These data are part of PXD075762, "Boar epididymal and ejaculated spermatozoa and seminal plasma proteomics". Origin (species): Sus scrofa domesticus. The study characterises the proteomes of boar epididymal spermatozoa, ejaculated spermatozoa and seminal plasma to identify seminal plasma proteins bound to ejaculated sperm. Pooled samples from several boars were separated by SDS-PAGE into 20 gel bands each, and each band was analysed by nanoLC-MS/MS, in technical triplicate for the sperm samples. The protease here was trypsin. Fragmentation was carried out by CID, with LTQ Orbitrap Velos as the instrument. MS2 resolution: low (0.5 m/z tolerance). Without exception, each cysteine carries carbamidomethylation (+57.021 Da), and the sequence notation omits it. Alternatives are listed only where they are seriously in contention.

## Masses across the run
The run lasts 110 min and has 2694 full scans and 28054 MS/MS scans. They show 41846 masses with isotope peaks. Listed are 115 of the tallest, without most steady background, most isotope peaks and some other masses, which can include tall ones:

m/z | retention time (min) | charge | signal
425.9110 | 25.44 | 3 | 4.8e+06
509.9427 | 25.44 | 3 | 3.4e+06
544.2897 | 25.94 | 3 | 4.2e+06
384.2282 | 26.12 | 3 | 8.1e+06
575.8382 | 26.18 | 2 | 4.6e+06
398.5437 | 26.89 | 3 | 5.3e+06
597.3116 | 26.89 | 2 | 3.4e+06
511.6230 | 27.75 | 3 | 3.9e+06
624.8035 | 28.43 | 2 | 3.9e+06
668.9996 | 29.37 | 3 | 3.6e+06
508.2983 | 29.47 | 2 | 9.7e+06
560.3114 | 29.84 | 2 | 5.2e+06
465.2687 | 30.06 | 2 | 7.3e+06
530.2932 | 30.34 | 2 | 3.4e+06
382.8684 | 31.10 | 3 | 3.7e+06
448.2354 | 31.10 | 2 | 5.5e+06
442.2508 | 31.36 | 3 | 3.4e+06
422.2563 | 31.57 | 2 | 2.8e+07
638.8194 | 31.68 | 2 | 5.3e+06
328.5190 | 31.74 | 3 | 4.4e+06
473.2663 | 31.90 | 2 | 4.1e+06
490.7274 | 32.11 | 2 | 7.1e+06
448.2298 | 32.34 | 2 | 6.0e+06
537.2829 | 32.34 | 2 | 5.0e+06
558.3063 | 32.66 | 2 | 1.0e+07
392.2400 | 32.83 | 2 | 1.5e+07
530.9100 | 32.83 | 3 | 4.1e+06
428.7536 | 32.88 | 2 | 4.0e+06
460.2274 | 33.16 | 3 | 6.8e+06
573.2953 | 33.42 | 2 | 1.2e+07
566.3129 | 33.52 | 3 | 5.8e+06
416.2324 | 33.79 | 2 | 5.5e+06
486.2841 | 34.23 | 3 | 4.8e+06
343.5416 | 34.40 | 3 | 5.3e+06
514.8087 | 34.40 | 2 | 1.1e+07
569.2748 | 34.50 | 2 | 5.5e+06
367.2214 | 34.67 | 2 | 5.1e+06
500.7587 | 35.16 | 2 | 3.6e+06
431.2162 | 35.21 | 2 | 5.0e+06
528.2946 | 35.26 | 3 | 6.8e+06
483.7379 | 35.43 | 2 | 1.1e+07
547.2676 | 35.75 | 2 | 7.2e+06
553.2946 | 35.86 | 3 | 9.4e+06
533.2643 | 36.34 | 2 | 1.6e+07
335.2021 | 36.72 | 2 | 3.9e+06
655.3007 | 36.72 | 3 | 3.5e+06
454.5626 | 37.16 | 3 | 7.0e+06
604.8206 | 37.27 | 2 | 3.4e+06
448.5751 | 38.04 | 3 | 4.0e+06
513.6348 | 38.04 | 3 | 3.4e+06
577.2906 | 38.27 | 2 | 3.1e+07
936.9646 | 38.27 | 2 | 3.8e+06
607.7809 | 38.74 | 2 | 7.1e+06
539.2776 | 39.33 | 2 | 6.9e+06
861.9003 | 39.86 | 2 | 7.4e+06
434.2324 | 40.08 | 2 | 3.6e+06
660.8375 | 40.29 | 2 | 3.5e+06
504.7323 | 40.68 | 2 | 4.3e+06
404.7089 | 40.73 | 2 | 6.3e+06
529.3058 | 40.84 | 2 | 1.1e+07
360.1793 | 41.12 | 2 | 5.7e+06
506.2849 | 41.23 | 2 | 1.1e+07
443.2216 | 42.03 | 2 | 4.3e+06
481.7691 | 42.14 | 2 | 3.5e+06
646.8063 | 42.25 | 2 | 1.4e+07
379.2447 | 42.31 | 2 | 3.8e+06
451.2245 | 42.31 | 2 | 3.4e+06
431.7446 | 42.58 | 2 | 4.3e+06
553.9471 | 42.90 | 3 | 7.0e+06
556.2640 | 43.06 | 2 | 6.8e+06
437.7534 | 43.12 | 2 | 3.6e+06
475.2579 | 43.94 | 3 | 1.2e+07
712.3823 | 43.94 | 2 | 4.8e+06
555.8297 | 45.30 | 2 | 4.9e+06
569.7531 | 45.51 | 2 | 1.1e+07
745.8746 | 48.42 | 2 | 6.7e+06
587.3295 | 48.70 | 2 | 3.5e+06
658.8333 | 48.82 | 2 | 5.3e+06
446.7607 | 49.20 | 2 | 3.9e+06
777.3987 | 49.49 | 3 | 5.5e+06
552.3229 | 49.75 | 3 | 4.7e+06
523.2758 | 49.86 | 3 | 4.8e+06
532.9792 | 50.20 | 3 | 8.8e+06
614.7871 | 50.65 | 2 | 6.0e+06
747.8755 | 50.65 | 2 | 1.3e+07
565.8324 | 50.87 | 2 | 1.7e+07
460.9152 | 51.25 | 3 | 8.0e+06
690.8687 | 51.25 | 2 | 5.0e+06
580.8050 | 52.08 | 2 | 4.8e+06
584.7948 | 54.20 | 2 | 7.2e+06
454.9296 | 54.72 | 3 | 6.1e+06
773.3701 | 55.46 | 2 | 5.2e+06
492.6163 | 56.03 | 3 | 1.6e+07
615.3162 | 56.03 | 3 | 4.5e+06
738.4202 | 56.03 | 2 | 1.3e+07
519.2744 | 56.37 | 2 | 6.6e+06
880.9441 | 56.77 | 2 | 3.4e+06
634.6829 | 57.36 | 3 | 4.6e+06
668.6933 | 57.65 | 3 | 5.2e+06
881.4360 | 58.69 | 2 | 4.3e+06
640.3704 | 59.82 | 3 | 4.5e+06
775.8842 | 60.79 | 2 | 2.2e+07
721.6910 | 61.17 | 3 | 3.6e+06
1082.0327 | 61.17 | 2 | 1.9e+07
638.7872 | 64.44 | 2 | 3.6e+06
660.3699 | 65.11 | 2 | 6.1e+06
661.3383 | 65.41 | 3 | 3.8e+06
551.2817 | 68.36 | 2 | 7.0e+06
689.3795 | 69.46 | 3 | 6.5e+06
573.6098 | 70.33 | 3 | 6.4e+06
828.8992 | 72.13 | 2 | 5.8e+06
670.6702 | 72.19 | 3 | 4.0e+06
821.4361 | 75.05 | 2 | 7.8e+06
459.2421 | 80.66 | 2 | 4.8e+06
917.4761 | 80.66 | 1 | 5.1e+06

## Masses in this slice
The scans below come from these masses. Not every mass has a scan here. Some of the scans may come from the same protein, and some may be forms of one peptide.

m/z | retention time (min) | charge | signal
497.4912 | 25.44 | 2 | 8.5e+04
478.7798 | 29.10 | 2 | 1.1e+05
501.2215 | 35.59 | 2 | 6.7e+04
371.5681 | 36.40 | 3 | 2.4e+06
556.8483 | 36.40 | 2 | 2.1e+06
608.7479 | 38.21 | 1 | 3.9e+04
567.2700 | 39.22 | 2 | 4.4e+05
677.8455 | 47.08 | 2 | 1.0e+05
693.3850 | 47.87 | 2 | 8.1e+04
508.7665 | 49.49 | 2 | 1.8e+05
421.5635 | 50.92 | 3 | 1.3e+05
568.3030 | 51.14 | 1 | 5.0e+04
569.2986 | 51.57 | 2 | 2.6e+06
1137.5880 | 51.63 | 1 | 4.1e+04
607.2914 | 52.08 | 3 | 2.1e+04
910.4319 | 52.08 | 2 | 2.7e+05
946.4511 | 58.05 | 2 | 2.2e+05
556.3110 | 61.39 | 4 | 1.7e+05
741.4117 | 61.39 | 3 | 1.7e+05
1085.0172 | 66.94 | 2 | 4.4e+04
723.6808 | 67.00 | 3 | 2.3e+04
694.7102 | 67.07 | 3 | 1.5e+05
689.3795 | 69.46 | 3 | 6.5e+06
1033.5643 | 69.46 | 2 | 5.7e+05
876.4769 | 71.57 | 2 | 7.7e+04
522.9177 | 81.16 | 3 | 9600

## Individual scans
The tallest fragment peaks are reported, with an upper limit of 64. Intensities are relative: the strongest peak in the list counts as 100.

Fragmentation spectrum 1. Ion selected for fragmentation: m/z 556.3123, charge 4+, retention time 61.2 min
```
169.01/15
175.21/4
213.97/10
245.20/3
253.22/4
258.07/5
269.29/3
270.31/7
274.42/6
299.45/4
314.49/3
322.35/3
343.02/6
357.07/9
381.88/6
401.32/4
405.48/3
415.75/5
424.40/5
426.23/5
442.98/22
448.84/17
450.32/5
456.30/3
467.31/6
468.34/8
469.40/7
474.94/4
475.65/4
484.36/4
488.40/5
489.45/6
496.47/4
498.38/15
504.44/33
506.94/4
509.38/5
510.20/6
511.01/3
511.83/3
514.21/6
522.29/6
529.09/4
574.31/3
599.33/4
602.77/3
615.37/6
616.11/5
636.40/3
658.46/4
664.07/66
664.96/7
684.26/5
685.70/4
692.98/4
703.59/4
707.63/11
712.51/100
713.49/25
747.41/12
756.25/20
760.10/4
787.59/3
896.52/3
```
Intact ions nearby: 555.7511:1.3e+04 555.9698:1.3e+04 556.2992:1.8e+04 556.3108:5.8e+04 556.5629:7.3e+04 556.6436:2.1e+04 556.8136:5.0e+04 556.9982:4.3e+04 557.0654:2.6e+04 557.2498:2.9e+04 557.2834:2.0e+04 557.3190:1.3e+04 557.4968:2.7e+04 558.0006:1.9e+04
Peak identities: 175.21 [y1 +R], 489.45 [y3 +WK], 636.40 [y4 +F], 664.07 [y12++], 442.98 [y12+++], 756.25 [y14++ +PS], 504.44 [y14+++], 270.31 [b2 +LR], 468.34 [b4 +PT], 712.51 [b6 +PF], 357.07 [b6++], 896.52 [b8 +PS], 448.84 [b8++], 253.22 [b2-NH3], 707.63 [y13++ or y5], 713.49 [b6 13C]
Top hit: LRPTPFPSPGPSPALAFWKR 99%

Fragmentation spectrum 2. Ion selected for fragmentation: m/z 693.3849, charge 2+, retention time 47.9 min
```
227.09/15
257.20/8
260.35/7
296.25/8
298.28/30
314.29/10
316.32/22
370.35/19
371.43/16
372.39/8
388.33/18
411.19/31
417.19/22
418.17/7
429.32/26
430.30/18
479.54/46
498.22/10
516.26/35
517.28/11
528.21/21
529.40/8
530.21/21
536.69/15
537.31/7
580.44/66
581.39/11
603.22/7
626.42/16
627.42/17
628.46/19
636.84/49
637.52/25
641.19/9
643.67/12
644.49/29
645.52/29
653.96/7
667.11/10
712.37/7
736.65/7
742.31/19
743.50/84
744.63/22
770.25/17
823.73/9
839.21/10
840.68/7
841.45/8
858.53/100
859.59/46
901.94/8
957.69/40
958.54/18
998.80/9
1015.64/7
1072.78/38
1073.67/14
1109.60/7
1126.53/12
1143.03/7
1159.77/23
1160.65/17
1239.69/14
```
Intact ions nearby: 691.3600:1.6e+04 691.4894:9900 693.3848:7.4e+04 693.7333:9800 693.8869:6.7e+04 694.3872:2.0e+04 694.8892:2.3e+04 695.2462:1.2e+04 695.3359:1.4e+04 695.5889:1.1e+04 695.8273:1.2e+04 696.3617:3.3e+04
Peak identities: 260.35 [y2 +IK], 388.33 [y3 +Q], 516.26 [y4 +K], 644.49 [y5 +Q], 743.50 [y6 +V], 858.53 [y7 +D], 957.69 [y8 +V], 479.54 [y8++], 1072.78 [y9 +D], 1159.77 [y10 +S], 580.44 [y10++], 636.84 [y11++ +L], 227.09 [b2 +[+42.0106]-AL], 314.29 [b3 +S], 429.32 [b4 +D], 528.21 [b5 +V], 742.31 [b7 +DV], 1126.53 [b10 +QKQ], 1239.69 [b11 +I], 370.35 [y3-H2O], 626.42 [y5-H2O], 627.42 [y5-NH3], 840.68 [y7-H2O], 841.45 [y7-NH3], 296.25 [b3-H2O], 411.19 [b4-H2O], 1109.60 [b10-NH3], 517.28 [y4 13C], 529.40 [b5 13C], 744.63 [y6 13C], 859.59 [y7 13C], 958.54 [y8 13C], 1073.67 [y9 13C], 1160.65 [y10 13C]
Top hit: [+42.0106]-ALSDVDVQKQIK 99%

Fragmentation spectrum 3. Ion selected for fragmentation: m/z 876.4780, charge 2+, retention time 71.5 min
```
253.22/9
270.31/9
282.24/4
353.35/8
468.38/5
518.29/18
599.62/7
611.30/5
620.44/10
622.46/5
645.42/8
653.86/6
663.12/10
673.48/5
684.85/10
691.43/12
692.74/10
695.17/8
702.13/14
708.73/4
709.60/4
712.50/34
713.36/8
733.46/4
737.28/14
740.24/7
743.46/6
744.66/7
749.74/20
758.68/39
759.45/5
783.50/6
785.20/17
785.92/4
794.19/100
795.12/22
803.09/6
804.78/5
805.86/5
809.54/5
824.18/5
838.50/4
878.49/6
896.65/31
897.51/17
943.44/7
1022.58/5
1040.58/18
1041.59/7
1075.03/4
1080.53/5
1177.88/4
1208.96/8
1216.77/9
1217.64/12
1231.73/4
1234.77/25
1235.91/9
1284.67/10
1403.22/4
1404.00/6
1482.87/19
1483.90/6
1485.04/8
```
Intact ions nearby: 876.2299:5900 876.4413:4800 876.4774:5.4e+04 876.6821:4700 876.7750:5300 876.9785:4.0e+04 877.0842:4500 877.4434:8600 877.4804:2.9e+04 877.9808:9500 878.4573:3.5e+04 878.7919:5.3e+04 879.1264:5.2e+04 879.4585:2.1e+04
Relative to scan 1, the neutral mass is about 470.28 Da lighter. Shared peaks include scan 1's b2, b4, b6 and b8.
Peak identities: 518.29 [y5], 943.44 [y10], 1040.58 [y11 +P], 1284.67 [y13 +PF], 1482.87 [y15 +PT], 270.31 [b2 +LR], 468.38 [b4 +PT], 712.50 [b6 +PF], 809.54 [b7 +P], 896.65 [b8 +S], 1234.77 [b12], 702.13 [b14++ +PA], 758.68 [b15++ +L], 794.19 [b16++ +A], 838.50 [y9-H2O], 1022.58 [y11-H2O], 253.22 [b2-NH3], 878.49 [b8-H2O], 1216.77 [b12-H2O], 1217.64 [b12-NH3], 713.36 [b6 13C], 897.51 [b8 13C], 1041.59 [y11 13C], 1235.91 [b12 13C], 1483.90 [y15 13C]
Top hit: LRPTPFPSPGPSPALAF 99%

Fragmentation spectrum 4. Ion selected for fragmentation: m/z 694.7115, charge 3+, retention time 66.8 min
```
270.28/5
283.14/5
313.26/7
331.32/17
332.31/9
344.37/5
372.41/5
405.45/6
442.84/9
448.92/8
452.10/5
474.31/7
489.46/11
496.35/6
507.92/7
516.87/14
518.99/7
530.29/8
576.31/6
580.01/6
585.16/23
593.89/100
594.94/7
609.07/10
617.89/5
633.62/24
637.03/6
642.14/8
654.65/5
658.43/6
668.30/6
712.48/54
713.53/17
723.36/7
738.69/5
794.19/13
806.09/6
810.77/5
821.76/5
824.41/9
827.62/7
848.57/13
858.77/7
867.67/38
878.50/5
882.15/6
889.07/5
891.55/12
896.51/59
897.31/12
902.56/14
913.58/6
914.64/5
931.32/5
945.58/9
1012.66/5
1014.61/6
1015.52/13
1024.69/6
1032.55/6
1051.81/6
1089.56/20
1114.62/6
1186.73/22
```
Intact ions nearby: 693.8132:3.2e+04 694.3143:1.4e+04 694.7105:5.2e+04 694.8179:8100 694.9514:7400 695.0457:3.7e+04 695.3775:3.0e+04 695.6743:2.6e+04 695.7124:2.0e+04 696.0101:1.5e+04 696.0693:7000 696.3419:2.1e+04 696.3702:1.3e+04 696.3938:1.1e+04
Against scan 1, this peptide measures about 140.11 Da lighter. Recurring here: that scan's b2, b6, b8 and b8++. Shifted by that mass, divided by the ion's charge: scan 1's y4 to 496.35 (y3 here), y12++ to 593.89 (y11++ here).
Peak identities: 496.35 [y3 +FW[+15.9949]K], 848.57 [y7], 1089.56 [y10 +GPS], 1186.73 [y11 +P], 593.89 [y11++], 270.28 [b2 +LR], 712.48 [b6], 896.51 [b8 +PS], 448.92 [b8++], 617.89 [b12++], 794.19 [b16++], 867.67 [b17++ +F], 331.32 [y2-H2O], 1014.61 [y9-H2O], 878.50 [b8-H2O], 609.07 [b12-H2O++], 516.87 [y9++ or b10-H2O++], 713.53 [b6 13C]
Top hit: LRPTPFPSPGPSPALAFW[+15.9949]K 75%

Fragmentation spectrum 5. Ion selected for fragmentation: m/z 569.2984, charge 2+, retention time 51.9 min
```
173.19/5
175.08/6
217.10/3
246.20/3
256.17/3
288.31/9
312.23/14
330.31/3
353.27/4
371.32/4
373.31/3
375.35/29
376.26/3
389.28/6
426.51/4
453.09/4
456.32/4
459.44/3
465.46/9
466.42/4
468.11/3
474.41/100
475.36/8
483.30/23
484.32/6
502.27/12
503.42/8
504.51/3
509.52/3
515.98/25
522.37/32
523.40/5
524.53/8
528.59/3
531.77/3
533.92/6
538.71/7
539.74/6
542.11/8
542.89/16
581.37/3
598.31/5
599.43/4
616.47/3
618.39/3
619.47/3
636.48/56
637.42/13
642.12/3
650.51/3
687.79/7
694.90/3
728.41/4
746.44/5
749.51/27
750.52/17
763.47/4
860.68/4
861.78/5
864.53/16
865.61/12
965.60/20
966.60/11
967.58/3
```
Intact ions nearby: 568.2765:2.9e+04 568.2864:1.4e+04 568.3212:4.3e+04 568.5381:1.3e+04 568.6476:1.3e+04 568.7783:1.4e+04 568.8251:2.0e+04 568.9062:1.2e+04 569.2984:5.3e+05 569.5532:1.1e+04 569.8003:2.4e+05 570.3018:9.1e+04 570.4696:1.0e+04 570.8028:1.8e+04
Peak identities: 175.08 [y1 +R], 288.31 [y2 +L], 375.35 [y3 +S], 522.37 [y4 +F], 636.48 [y5 +N], 749.51 [y6 +L], 864.53 [y7 +D], 965.60 [y8 +T], 483.30 [y8++], 533.92 [y9++ +T], 173.19 [b2 +AT], 389.28 [b4 +TD], 502.27 [b5 +L], 616.47 [b6 +N], 763.47 [b7 +F], 618.39 [y5-H2O], 256.17 [b3-H2O], 371.32 [b4-H2O], 598.31 [b6-H2O], 746.44 [b7-NH3], 246.20 [a3], 474.41 [y8-H2O++ or a5], 376.26 [y3 13C], 523.40 [y4 13C], 637.42 [y5 13C], 750.52 [y6 13C], 966.60 [y8 13C]
Top hit: ATTDLNFSLR 99%

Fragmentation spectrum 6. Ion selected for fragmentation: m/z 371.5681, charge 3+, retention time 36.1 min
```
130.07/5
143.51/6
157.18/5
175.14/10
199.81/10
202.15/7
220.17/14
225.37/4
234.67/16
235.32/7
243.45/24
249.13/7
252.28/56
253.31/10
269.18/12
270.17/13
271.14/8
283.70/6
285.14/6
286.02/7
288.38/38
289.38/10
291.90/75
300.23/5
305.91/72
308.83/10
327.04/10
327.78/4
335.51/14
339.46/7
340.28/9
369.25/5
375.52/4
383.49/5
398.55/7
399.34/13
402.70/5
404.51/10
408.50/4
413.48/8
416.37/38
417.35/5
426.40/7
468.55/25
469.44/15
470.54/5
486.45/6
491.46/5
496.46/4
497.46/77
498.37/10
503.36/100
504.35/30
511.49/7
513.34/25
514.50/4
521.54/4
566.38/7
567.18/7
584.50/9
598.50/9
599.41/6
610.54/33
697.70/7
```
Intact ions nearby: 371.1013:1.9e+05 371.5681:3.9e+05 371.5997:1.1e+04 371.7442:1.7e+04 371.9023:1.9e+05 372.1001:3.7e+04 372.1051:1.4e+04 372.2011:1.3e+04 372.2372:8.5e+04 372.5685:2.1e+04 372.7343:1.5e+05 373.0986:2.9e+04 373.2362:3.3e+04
Peak identities: 175.14 [y1 +R], 288.38 [y2 +L], 416.37 [y3 +Q], 503.36 [y4 +S], 308.83 [y5++ +L], 426.40 [b4], 497.46 [b5 +A], 610.54 [b6 +L], 305.91 [b6++], 157.18 [y1-H2O], 399.34 [y3-NH3], 598.50 [y5-H2O], 340.28 [b7-H2O++], 404.51 [b8-H2O++], 252.28 [b2-H2O or y4++], 417.35 [y3 13C], 498.37 [b5 13C], 504.35 [y4 13C]
Top hit: LRVGALSQLR 99%

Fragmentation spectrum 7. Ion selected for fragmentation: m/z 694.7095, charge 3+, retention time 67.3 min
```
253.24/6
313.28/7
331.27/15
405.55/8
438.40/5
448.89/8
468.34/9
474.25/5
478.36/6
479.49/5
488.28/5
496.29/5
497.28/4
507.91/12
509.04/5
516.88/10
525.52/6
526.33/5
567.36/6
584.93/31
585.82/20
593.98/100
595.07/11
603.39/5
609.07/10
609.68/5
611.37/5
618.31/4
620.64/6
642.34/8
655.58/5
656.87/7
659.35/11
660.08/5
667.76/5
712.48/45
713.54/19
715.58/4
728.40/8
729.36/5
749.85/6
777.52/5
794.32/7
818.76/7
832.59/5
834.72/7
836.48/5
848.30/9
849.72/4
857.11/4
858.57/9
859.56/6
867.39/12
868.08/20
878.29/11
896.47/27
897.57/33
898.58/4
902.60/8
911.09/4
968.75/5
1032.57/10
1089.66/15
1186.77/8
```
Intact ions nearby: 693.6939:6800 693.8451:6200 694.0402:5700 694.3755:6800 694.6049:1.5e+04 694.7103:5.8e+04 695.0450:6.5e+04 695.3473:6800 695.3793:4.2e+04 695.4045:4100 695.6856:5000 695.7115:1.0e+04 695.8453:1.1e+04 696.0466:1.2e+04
Relative to scan 1, this peptide measures about 140.11 Da lighter. Shared peaks include scan 1's b4, b6, b8 and b8++. Moved by the same mass, divided by the ion's charge: scan 1's y4 to 496.29 (y3 here), y12++ to 593.98 (y11++ here).
Peak identities: 496.29 [y3 +FW[+15.9949]K], 567.36 [y4 +A], 848.30 [y7 +PAL], 1032.57 [y9 +PS], 1089.66 [y10 +G], 1186.77 [y11 +P], 593.98 [y11++], 468.34 [b4], 712.48 [b6 +PF], 896.47 [b8 +PS], 448.89 [b8++], 867.39 [b17++], 968.75 [b18++ +W[+15.9949]], 331.27 [y2-H2O], 478.36 [y3-H2O], 507.91 [y9-H2O++], 584.93 [y11-H2O++], 253.24 [b2-NH3], 609.07 [b12-H2O++], 516.88 [y9++ or b10-H2O++], 858.57 [y16++ or b17-H2O++], 713.54 [b6 13C]
Top hit: LRPTPFPSPGPSPALAFW[+15.9949]K 75%

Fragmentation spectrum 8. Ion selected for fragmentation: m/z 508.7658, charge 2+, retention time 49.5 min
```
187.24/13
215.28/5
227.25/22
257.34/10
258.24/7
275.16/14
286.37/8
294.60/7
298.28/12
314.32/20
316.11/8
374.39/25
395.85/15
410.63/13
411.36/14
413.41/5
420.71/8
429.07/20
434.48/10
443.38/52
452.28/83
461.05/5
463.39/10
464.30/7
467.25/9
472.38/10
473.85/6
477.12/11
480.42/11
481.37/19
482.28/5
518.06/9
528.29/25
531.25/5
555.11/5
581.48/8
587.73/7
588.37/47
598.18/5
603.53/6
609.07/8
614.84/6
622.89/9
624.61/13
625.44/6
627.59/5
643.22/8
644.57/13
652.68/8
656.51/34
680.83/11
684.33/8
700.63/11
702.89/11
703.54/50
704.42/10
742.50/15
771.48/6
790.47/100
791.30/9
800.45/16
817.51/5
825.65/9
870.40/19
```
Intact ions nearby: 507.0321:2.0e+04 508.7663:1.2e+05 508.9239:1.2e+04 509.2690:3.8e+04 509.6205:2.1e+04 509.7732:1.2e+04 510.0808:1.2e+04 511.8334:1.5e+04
Against scan 2, the neutral mass is about 369.24 Da lighter. Shared peaks include scan 2's b2, b3, b4, b5 and b7. Shifted by that mass: that scan's b11 to 870.40 (b8 here), y5 to 275.16 (y2 here), y6 to 374.39 (y3 here), y8 to 588.37 (y5 here), y9 to 703.54 (y6 here).
Peak identities: 275.16 [y2 +QK], 374.39 [y3 +V], 588.37 [y5 +VD], 703.54 [y6 +D], 790.47 [y7 +S], 395.85 [y7++], 452.28 [y8++ +L], 227.25 [b2 +[+42.0106]-AL], 314.32 [b3 +S], 429.07 [b4 +D], 528.29 [b5 +V], 643.22 [b6 +D], 742.50 [b7 +V], 870.40 [b8 +Q], 443.38 [y8-H2O++], 411.36 [b4-H2O], 286.37 [a3], 704.42 [y6 13C], 791.30 [y7 13C]
Top hit: [+42.0106]-ALSDVDVQK 99%

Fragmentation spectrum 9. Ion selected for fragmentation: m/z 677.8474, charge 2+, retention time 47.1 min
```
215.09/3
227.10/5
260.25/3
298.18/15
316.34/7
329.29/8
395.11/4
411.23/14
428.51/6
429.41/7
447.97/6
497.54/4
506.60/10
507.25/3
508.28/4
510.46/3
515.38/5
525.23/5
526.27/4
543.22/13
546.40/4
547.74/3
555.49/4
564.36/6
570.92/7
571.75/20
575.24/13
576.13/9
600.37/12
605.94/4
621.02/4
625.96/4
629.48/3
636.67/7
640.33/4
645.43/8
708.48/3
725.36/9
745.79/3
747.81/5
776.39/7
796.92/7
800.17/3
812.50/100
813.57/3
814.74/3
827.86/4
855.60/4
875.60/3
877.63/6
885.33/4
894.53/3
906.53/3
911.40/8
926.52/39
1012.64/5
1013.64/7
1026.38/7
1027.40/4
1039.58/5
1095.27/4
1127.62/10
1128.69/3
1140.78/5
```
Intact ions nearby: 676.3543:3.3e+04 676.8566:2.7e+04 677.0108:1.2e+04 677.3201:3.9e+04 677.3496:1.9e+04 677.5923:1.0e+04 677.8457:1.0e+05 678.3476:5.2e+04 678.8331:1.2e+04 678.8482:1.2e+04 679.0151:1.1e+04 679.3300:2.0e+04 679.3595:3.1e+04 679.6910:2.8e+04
Peak identities: 260.25 [y2 +IK], 600.37 [y5 +PNE], 812.50 [y7 +PD], 926.52 [y8 +N], 1039.58 [y9 +L], 1140.78 [y10 +T], 215.09 [b2 +DV], 316.34 [b3 +T], 429.41 [b4 +L], 543.22 [b5 +N], 640.33 [b6 +P], 298.18 [b3-H2O], 411.23 [b4-H2O], 525.23 [b5-H2O], 515.38 [a5], 813.57 [y7 13C]
Top hit: DVTLNPDPNEIK 99%

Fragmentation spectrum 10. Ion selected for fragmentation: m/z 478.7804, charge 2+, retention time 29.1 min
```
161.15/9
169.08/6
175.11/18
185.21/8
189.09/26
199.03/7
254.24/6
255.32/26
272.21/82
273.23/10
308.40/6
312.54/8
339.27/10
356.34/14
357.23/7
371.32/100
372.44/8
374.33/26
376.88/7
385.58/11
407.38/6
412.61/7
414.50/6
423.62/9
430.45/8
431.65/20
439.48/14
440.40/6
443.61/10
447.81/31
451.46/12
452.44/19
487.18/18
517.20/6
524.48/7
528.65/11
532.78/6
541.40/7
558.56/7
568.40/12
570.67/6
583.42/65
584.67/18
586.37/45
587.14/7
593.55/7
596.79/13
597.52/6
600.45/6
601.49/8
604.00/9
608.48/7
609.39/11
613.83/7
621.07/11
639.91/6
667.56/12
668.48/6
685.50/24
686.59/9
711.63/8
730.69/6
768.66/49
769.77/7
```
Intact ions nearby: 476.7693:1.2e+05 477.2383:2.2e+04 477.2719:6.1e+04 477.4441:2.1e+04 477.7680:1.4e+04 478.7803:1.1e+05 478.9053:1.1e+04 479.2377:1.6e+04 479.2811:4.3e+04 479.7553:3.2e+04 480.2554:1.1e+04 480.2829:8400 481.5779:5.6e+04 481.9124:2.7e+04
Peak identities: 175.11 [y1 +R], 272.21 [y2 +P], 371.32 [y3 +V], 583.42 [y5 +IV], 711.63 [y6 +Q], 768.66 [y7 +G], 189.09 [b2 +TS], 374.33 [b4 +GQ], 487.18 [b5 +I], 586.37 [b6 +V], 685.50 [b7 +V], 254.24 [y2-H2O], 568.40 [b6-H2O], 161.15 [a2], 356.34 [y6++ or b4-H2O], 372.44 [y3 13C], 686.59 [b7 13C], 769.77 [y7 13C]
Top hit: TSGQIVVPR 99%

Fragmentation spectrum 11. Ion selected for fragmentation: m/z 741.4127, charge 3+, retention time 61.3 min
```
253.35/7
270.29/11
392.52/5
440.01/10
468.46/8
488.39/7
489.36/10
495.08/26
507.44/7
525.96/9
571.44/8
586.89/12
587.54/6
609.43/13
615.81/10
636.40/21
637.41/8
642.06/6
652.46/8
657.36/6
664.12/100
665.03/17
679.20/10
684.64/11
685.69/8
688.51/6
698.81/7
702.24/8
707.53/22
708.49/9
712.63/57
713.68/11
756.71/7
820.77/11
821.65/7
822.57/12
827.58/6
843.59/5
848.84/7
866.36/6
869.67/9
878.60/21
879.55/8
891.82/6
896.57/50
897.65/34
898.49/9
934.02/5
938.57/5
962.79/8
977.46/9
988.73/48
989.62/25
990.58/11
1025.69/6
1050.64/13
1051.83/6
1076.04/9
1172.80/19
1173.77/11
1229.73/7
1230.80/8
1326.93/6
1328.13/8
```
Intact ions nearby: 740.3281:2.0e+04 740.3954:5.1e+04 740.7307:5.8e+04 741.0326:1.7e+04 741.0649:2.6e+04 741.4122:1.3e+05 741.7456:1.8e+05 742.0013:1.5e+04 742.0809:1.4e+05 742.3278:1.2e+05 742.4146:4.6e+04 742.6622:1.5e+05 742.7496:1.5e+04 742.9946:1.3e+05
Same neutral mass as scan 1, in a different charge state and at about the same time. Recurring here: scan 1's b2, b4, b6, b8, y3, y4 and y12++.
Peak identities: 489.36 [y3 +WKR], 636.40 [y4 +F], 707.53 [y5 +A], 988.73 [y8 +PAL], 495.08 [y8++], 1172.80 [y10 +PS], 586.89 [y10++], 1229.73 [y11 +G], 615.81 [y11++], 1326.93 [y12 +P], 664.12 [y12++], 977.46 [y18++], 270.29 [b2 +LR], 468.46 [b4 +PT], 712.63 [b6 +PF], 896.57 [b8 +PS], 1050.64 [b10 +PG], 525.96 [b10++], 702.24 [b14++], 253.35 [b2-NH3], 820.77 [y15-H2O++ or y6], 637.41 [y4 13C], 708.49 [y5 13C], 713.68 [b6 13C], 897.65 [b8 13C], 989.62 [y8 13C], 1051.83 [b10 13C], 1173.77 [y10 13C]
Top hit: LRPTPFPSPGPSPALAFWKR 99%

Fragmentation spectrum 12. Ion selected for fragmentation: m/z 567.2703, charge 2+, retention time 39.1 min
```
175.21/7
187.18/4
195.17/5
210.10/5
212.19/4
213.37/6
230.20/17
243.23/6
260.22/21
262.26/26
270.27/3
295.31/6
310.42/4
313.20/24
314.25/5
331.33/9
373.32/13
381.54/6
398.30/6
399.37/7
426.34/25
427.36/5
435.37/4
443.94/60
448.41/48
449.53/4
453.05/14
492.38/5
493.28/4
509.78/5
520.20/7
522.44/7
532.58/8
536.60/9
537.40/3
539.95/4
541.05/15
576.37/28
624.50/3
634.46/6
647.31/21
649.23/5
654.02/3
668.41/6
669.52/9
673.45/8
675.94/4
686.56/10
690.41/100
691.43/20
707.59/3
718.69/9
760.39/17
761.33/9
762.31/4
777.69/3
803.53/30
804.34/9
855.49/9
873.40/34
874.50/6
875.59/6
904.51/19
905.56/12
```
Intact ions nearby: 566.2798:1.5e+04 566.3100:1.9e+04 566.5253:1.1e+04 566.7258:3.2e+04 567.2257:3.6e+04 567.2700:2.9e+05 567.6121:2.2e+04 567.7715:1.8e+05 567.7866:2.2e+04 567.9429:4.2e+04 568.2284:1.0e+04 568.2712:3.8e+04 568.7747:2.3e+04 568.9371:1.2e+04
Peak identities: 175.21 [y1 +R], 262.26 [y2 +S], 448.41 [y3 +W], 576.37 [y4 +Q], 690.41 [y5 +N], 803.53 [y6 +L], 904.51 [y7 +T], 453.05 [y7++], 230.20 [b2 +DN], 331.33 [b3 +T], 686.56 [b6 +LNQ], 673.45 [y5-NH3], 443.94 [y7-H2O++], 212.19 [b2-H2O], 313.20 [b3-H2O], 426.34 [b4-H2O], 668.41 [b6-H2O], 855.49 [b7-NH3], 449.53 [y3 13C], 691.43 [y5 13C], 804.34 [y6 13C], 905.56 [y7 13C]
Top hit: DNTLNQWSR 99%

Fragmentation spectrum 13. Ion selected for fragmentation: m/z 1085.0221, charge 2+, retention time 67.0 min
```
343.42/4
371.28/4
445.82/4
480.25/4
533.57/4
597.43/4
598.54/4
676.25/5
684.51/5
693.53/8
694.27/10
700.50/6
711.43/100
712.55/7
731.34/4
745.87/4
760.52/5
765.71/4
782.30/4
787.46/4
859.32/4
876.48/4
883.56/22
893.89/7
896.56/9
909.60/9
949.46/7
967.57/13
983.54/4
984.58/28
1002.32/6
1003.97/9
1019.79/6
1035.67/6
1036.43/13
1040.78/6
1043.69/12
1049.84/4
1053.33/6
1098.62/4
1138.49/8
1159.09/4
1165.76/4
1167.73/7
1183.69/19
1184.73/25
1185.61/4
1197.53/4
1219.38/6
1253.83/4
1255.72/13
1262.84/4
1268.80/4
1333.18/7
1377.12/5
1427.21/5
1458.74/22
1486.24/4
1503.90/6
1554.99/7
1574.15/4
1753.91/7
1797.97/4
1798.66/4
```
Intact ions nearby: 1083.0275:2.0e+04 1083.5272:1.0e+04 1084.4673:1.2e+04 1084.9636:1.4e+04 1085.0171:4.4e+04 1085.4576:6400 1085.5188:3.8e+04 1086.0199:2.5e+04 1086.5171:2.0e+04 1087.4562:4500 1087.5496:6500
Peak identities: 371.28 [y3 +PVR], 711.43 [y6 +PNE], 883.56 [y8 +GD], 984.58 [y9 +T], 1184.73 [y11 +LS], 1255.72 [y12 +A], 1503.90 [y14 +TF], 1098.62 [b10], 1185.61 [b11 +S], 1458.74 [b14 +TGD], 597.43 [y5-NH3], 896.56 [b8-H2O], 1268.80 [b12-H2O], 967.57 [b9-H2O or y9-NH3], 712.55 [y6 13C]
Top hit: SAYALCTFALSTGDPNEPVR 90%

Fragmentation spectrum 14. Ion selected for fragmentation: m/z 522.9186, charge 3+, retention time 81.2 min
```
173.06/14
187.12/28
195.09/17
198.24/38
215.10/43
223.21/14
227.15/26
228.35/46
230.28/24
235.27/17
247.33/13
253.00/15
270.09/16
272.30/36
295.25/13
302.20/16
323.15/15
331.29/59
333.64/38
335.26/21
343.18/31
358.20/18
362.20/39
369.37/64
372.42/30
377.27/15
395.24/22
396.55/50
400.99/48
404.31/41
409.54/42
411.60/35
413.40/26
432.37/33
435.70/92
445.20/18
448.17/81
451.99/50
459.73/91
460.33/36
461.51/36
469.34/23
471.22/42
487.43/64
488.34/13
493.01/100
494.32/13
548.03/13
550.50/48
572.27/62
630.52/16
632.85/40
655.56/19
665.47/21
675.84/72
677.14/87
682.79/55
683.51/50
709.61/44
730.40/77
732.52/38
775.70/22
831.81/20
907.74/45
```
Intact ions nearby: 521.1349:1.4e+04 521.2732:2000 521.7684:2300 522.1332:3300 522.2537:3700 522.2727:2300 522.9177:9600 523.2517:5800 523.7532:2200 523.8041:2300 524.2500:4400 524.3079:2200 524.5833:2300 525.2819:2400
Peak identities: none made
Top hit: no reliable match

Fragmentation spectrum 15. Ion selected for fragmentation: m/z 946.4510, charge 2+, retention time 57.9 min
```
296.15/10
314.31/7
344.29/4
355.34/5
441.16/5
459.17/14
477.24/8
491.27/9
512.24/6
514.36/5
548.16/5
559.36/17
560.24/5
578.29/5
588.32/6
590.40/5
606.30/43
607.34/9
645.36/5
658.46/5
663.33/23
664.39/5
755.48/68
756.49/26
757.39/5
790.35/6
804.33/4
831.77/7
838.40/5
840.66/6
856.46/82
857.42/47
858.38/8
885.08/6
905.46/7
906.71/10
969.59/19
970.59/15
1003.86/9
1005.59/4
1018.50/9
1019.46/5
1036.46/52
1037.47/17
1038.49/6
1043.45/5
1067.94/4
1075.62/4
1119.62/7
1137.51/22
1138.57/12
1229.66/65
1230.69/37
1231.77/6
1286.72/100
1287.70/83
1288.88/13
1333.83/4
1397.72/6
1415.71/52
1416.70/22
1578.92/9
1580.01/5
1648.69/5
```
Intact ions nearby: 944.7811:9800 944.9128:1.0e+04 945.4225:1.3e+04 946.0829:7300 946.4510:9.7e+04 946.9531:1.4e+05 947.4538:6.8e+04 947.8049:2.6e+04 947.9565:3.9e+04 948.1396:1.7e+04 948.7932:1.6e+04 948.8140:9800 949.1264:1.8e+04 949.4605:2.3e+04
Peak identities: 559.36 [y5], 658.46 [y6 +V], 755.48 [y7 +P], 856.46 [y8 +T], 969.59 [y9 +I], 1229.66 [y11 +PY], 1286.72 [y12 +G], 1415.71 [y13 +E], 1578.92 [y14 +Y], 840.66 [y15++ +T], 314.31 [b3 +DPT], 477.24 [b4 +Y], 606.30 [b5 +E], 663.33 [b6 +G], 1036.46 [b9 +PYI], 1137.51 [b10 +T], 1333.83 [b12 +PV], 1648.69 [b15 +GEE], 355.34 [y3-H2O], 838.40 [y8-H2O], 1397.72 [y13-H2O], 296.15 [b3-H2O], 459.17 [b4-H2O], 588.32 [b5-H2O], 645.36 [b6-H2O], 905.46 [b8-H2O], 1018.50 [b9-H2O], 1119.62 [b10-H2O], 578.29 [a5], 560.24 [y5 13C], 607.34 [b5 13C], 664.39 [b6 13C], 756.49 [y7 13C], 857.42 [y8 13C], 970.59 [y9 13C], 1019.46 [b9-H2O 13C], 1037.47 [b9 13C], 1138.57 [b10 13C], 1230.69 [y11 13C], 1287.70 [y12 13C], 1416.70 [y13 13C], 1580.01 [y14 13C]
Top hit: DPTYEGPYITPVGEEPK 99%

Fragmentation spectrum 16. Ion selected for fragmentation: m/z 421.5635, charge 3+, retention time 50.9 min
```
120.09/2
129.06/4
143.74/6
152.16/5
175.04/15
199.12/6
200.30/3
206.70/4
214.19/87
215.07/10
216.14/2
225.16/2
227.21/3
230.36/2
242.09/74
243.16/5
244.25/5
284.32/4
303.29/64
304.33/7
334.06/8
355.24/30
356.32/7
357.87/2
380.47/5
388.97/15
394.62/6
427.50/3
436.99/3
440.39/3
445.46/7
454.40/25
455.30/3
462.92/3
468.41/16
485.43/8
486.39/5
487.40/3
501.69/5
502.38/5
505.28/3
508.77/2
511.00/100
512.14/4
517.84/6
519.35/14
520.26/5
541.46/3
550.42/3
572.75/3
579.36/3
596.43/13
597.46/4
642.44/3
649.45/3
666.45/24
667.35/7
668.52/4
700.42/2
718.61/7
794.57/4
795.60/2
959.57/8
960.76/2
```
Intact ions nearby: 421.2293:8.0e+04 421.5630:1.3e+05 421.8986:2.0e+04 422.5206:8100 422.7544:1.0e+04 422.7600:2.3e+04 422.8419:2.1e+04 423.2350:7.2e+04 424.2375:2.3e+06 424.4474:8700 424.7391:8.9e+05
Peak identities: 175.04 [y1 +R], 649.45 [y5], 388.97 [y6++ +Q], 502.38 [y8++ +II], 959.57 [b8], 242.09 [b2-H2O], 355.24 [b3-H2O], 468.41 [b4-H2O], 596.43 [b5-H2O], 597.46 [b5-H2O 13C], 960.76 [b8 13C]
Top hit: MKIIQHAHER 80%; KNIFCISPQR 15%

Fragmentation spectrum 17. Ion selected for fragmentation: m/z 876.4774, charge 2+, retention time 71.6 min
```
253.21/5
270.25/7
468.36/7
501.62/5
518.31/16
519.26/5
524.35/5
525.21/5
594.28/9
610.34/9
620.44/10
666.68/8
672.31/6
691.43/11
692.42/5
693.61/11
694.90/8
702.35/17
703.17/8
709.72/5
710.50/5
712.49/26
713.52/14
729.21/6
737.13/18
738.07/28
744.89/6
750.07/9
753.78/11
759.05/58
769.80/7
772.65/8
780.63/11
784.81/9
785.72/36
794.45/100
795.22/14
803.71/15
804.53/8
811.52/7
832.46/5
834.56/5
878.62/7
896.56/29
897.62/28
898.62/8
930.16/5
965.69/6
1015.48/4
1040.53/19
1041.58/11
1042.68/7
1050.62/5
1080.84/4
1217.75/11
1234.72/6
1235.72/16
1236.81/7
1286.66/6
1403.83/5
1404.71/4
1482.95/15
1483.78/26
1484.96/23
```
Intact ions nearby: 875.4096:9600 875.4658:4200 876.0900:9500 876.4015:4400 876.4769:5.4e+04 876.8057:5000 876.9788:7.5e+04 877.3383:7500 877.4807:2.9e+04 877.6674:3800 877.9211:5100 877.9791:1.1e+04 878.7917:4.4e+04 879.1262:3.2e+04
Same precursor as scan 3 and at about the same time. Recurring here: scan 3's b2, b4, b6, b8, b12, y5, y11 and y15.
Peak identities: 518.31 [y5], 702.35 [y7 +PS], 1040.53 [y11], 1482.95 [y15], 270.25 [b2 +LR], 468.36 [b4 +PT], 712.49 [b6 +PF], 896.56 [b8 +PS], 1050.62 [b10 +PG], 1234.72 [b12 +PS], 666.68 [b13++ +P], 253.21 [b2-NH3], 878.62 [b8-H2O], 1217.75 [b12-NH3], 965.69 [a9], 519.26 [y5 13C], 703.17 [y7 13C], 713.52 [b6 13C], 1041.58 [y11 13C]
Top hit: LRPTPFPSPGPSPALAF 99%

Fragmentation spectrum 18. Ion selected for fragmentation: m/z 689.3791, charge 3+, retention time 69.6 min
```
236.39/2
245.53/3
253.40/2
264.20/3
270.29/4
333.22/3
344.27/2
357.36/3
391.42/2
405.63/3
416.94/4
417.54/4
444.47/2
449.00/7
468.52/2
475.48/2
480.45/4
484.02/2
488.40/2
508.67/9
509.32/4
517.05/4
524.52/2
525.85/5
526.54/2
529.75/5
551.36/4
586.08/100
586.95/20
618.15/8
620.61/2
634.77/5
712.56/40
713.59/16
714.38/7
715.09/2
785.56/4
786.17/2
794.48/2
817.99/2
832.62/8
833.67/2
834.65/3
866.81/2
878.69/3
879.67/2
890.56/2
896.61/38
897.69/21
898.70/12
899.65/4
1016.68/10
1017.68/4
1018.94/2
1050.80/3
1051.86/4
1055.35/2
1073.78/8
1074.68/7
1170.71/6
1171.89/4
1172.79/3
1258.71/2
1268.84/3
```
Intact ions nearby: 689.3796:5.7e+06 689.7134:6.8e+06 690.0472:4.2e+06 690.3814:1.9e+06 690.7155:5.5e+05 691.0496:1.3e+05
Relative to scan 11, the neutral mass is about 156.10 Da lighter. Recurring here: that scan's b2, b4, b6, b8, b10 and b10++. Moved by the same mass, divided by the ion's charge: scan 11's y3 to 333.22 (y2 here), y4 to 480.45 (y3 here), y5 to 551.36 (y4 here), y8 to 832.62 (y7 here), y8++ to 416.94 (y7++ here).
Peak identities: 333.22 [y2 +WK], 480.45 [y3 +F], 551.36 [y4 +A], 832.62 [y7 +PAL], 416.94 [y7++], 1016.68 [y9 +PS], 508.67 [y9++], 1073.78 [y10 +G], 1170.71 [y11 +P], 586.08 [y11++], 270.29 [b2 +LR], 468.52 [b4 +PT], 712.56 [b6 +PF], 896.61 [b8 +PS], 449.00 [b8++], 1050.80 [b10 +PG], 525.85 [b10++], 618.15 [b12++ +PS], 878.69 [b8-H2O], 488.40 [b9-H2O++], 713.59 [b6 13C], 833.67 [y7 13C], 897.69 [b8 13C], 1017.68 [y9 13C], 1074.68 [y10 13C], 1171.89 [y11 13C]
Top hit: LRPTPFPSPGPSPALAFWK 99%

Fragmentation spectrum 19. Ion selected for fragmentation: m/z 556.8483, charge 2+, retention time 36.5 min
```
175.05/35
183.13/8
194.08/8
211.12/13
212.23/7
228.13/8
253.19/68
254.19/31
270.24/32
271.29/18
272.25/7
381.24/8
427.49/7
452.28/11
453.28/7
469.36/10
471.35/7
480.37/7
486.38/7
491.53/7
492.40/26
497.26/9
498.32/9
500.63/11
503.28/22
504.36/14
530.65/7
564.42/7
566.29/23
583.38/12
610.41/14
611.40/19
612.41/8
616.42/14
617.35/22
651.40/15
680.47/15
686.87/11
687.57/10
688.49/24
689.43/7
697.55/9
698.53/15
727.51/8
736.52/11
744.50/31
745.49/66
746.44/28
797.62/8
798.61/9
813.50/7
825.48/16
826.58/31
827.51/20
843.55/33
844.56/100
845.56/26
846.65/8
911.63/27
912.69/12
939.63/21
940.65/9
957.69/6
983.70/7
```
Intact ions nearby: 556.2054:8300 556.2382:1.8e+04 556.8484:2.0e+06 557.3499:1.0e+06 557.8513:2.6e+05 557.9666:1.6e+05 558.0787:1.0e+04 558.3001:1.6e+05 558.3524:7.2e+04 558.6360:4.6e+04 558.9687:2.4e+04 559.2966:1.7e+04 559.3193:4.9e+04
Same neutral mass as scan 6, at another charge and at about the same time. Shared peaks include that scan's b5, b6, y1 and y4.
Peak identities: 175.05 [y1 +R], 503.28 [y4 +SQL], 616.42 [y5 +L], 687.57 [y6 +A], 744.50 [y7 +G], 843.55 [y8 +V], 270.24 [b2 +LR], 497.26 [b5 +VGA], 610.41 [b6 +L], 697.55 [b7 +S], 825.48 [b8 +Q], 486.38 [y4-NH3], 727.51 [y7-NH3], 253.19 [b2-NH3], 480.37 [b5-NH3], 680.47 [b7-NH3], 469.36 [a5]
Top hit: LRVGALSQLR 99%

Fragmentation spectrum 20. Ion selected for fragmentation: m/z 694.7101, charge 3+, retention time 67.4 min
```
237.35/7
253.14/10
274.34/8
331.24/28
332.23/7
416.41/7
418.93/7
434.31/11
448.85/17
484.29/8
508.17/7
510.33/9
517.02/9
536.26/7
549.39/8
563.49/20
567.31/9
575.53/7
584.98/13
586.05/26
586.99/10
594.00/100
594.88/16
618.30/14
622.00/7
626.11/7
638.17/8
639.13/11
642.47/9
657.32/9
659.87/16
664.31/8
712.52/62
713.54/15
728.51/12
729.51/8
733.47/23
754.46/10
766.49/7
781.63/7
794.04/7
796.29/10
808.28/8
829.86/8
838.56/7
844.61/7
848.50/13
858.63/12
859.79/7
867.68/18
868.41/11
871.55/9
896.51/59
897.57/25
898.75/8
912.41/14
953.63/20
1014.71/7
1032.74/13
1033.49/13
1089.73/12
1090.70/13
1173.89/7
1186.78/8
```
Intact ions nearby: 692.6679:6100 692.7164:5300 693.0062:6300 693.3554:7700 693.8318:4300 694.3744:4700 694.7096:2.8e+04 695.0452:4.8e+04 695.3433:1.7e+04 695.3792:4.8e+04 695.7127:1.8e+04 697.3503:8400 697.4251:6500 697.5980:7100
Peak identities: none made
Top hit: none found

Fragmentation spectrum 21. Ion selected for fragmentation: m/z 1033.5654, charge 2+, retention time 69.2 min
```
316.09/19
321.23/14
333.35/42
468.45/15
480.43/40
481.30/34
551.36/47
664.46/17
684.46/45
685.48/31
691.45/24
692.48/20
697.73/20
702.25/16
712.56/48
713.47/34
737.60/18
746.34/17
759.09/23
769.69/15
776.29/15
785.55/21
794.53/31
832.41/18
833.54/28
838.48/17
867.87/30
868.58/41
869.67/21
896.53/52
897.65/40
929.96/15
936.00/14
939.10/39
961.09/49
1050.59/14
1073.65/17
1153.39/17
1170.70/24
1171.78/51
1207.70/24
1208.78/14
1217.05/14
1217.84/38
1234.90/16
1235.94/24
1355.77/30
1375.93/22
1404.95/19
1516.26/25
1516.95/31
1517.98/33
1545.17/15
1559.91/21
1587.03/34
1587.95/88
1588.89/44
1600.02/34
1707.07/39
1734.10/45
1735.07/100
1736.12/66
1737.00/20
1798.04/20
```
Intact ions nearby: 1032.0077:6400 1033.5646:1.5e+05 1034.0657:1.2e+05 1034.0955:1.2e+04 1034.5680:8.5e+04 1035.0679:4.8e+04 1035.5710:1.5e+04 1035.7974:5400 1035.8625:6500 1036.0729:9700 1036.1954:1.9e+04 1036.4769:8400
The same neutral mass as scan 18, at another charge and at about the same time. Shared peaks include scan 18's b6, b8, b10, y2, y3, y4, y10 and y11.
Peak identities: 333.35 [y2 +WK], 480.43 [y3 +F], 551.36 [y4 +A], 664.46 [y5 +L], 1073.65 [y10], 1170.70 [y11 +P], 468.45 [b4], 712.56 [b6 +PF], 896.53 [b8 +PS], 1050.59 [b10 +PG], 1234.90 [b12 +PS], 702.25 [b14++ +PA], 1587.03 [b16 +LA], 1734.10 [b17 +F], 867.87 [b17++]
Top hit: LRPTPFPSPGPSPALAFWK 99%

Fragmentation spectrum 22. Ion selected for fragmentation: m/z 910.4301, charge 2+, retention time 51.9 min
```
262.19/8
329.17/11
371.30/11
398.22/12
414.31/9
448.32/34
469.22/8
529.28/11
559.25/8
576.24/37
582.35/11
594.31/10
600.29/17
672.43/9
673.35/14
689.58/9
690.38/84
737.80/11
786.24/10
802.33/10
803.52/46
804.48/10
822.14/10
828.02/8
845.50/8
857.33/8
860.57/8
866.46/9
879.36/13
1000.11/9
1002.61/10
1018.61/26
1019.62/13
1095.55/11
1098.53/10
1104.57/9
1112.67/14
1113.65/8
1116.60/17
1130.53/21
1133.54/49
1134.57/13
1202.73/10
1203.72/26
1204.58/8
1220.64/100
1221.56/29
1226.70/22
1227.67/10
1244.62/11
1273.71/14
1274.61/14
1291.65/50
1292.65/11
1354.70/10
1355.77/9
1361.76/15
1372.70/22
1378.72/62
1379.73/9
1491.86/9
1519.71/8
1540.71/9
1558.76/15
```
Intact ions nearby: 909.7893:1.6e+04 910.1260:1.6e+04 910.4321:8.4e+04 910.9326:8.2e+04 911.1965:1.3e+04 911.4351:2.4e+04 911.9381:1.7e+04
Compared with scan 12, this peptide measures about 686.32 Da heavier. Shared peaks include that scan's y2, y3, y4, y5 and y6. Moved by the same mass: scan 12's b6 to 1372.70 (b14 here).
Peak identities: 262.19 [y2 +SR], 448.32 [y3 +W], 576.24 [y4 +Q], 690.38 [y5 +N], 803.52 [y6 +L], 1018.61 [y8 +NT], 1133.54 [y9 +D], 1220.64 [y10 +S], 1291.65 [y11 +A], 1378.72 [y12 +S], 1491.86 [y13 +L], 329.17 [b4], 529.28 [b6 +LS], 600.29 [b7 +A], 802.33 [b9 +SD], 1130.53 [b12 +NTL], 1244.62 [b13 +N], 1372.70 [b14 +Q], 1558.76 [b15 +W], 672.43 [y5-H2O], 673.35 [y5-NH3], 1116.60 [y9-NH3], 1274.61 [y11-NH3], 582.35 [b7-H2O], 1112.67 [b12-H2O], 1226.70 [b13-H2O], 1354.70 [b14-H2O], 1540.71 [b15-H2O], 414.31 [a5], 804.48 [y6 13C], 1019.62 [y8 13C], 1134.57 [y9 13C], 1221.56 [y10 13C], 1227.67 [b13-H2O 13C], 1292.65 [y11 13C], 1355.77 [b14-H2O 13C], 1379.73 [y12 13C]
Top hit: AAADLSASDNTLNQWSR 99%

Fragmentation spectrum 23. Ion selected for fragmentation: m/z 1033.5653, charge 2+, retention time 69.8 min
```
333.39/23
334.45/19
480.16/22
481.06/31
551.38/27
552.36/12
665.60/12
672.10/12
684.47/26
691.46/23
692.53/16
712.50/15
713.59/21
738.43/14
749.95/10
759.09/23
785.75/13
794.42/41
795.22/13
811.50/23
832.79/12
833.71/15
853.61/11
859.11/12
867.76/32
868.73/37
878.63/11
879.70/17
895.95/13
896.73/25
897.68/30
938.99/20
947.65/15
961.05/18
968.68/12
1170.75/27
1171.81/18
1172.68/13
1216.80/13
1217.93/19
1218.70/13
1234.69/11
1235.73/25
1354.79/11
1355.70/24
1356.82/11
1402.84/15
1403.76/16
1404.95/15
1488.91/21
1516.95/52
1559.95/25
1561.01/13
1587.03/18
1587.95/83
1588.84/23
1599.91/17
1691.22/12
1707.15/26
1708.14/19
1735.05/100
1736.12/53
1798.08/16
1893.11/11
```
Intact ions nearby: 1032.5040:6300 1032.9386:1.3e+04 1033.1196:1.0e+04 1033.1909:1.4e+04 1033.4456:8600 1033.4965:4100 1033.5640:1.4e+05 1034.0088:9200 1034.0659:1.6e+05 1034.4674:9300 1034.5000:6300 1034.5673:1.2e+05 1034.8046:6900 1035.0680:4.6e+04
The same precursor as scan 21. The peaks in common include that scan's b8, b12, b16, b17++, y2, y3, y4 and y11.
Peak identities: 333.39 [y2 +WK], 480.16 [y3 +F], 551.38 [y4 +A], 832.79 [y7 +PAL], 1170.75 [y11], 1354.79 [y13 +PS], 712.50 [b6], 896.73 [b8 +PS], 1234.69 [b12], 1402.84 [b14 +PA], 1587.03 [b16 +LA], 794.42 [b16++], 867.76 [b17++ +F], 878.63 [b8-H2O], 879.70 [b8-NH3], 1216.80 [b12-H2O], 684.47 [a6], 868.73 [a8], 552.36 [y4 13C], 1171.81 [y11 13C], 1403.76 [b14 13C]
Top hit: LRPTPFPSPGPSPALAFWK 90%

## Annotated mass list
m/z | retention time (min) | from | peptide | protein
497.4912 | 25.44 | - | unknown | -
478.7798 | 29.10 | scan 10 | TSGQIVVPR | ITPA
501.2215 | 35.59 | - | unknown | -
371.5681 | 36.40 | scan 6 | LRVGALSQLR | C4H1orf56
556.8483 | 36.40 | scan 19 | LRVGALSQLR | C4H1orf56
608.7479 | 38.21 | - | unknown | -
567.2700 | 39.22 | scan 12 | DNTLNQWSR | C4H1orf56
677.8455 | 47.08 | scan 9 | DVTLNPDPNEIK | isopentenyl-diphosphate Delta-isomerase (A0A8D1I6N1)
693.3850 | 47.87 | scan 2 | [+42.0106]-ALSDVDVQKQIK | ATP6V1E2
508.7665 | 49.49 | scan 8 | [+42.0106]-ALSDVDVQK | ATP6V1E2
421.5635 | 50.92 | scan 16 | MKIIQHAHER (uncertain) | -
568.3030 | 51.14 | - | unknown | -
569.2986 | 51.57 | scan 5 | ATTDLNFSLR | Uncharacterized protein (F1SP87)
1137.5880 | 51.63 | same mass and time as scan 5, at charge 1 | ATTDLNFSLR | Uncharacterized protein (F1SP87)
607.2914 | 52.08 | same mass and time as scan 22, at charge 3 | AAADLSASDNTLNQWSR | C4H1orf56
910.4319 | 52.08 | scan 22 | AAADLSASDNTLNQWSR | C4H1orf56
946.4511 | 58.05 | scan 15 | DPTYEGPYITPVGEEPK | Uncharacterized protein (F1SP87)
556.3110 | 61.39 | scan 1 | LRPTPFPSPGPSPALAFWKR | C4H1orf56
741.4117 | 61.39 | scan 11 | LRPTPFPSPGPSPALAFWKR | C4H1orf56
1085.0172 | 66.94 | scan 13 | SAYALCTFALSTGDPNEPVR | ITPA
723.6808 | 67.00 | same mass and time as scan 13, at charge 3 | SAYALCTFALSTGDPNEPVR | ITPA
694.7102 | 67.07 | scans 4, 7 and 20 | LRPTPFPSPGPSPALAFW[+15.9949]K (uncertain) | C4H1orf56, if the peptide is right
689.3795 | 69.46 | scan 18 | LRPTPFPSPGPSPALAFWK | C4H1orf56
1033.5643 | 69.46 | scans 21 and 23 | LRPTPFPSPGPSPALAFWK | C4H1orf56
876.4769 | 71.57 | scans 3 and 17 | LRPTPFPSPGPSPALAF | C4H1orf56
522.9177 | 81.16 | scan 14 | unknown | -

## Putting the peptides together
- Scans 1, 3, 6, 11, 12, 17, 18, 19, 21, 22 and 23: 6 peptides of Protein MENT (C4H1orf56, A0A8D0XNL4). These scans cover residues 160-176, 232-241 and 295-314 of its 349 residues. Scans 4 and 7 may belong here too.
- Scans 2 and 8: 2 peptides of ATPase H+ transporting V1 subunit E2 (ATP6V1E2, A0A4X1SHU1). These scans cover residues 77-88 of its 301 residues.
- Scans 5 and 15: 2 peptides of Uncharacterized protein (F1SP87). These scans cover residues 21-37 and 86-95 of its 141 residues.
- Scans 10 and 13: 2 peptides of Inosine triphosphate pyrophosphatase (ITPA, A0A4X1VB98). These scans cover residues 203-222 and 228-236 of its 313 residues.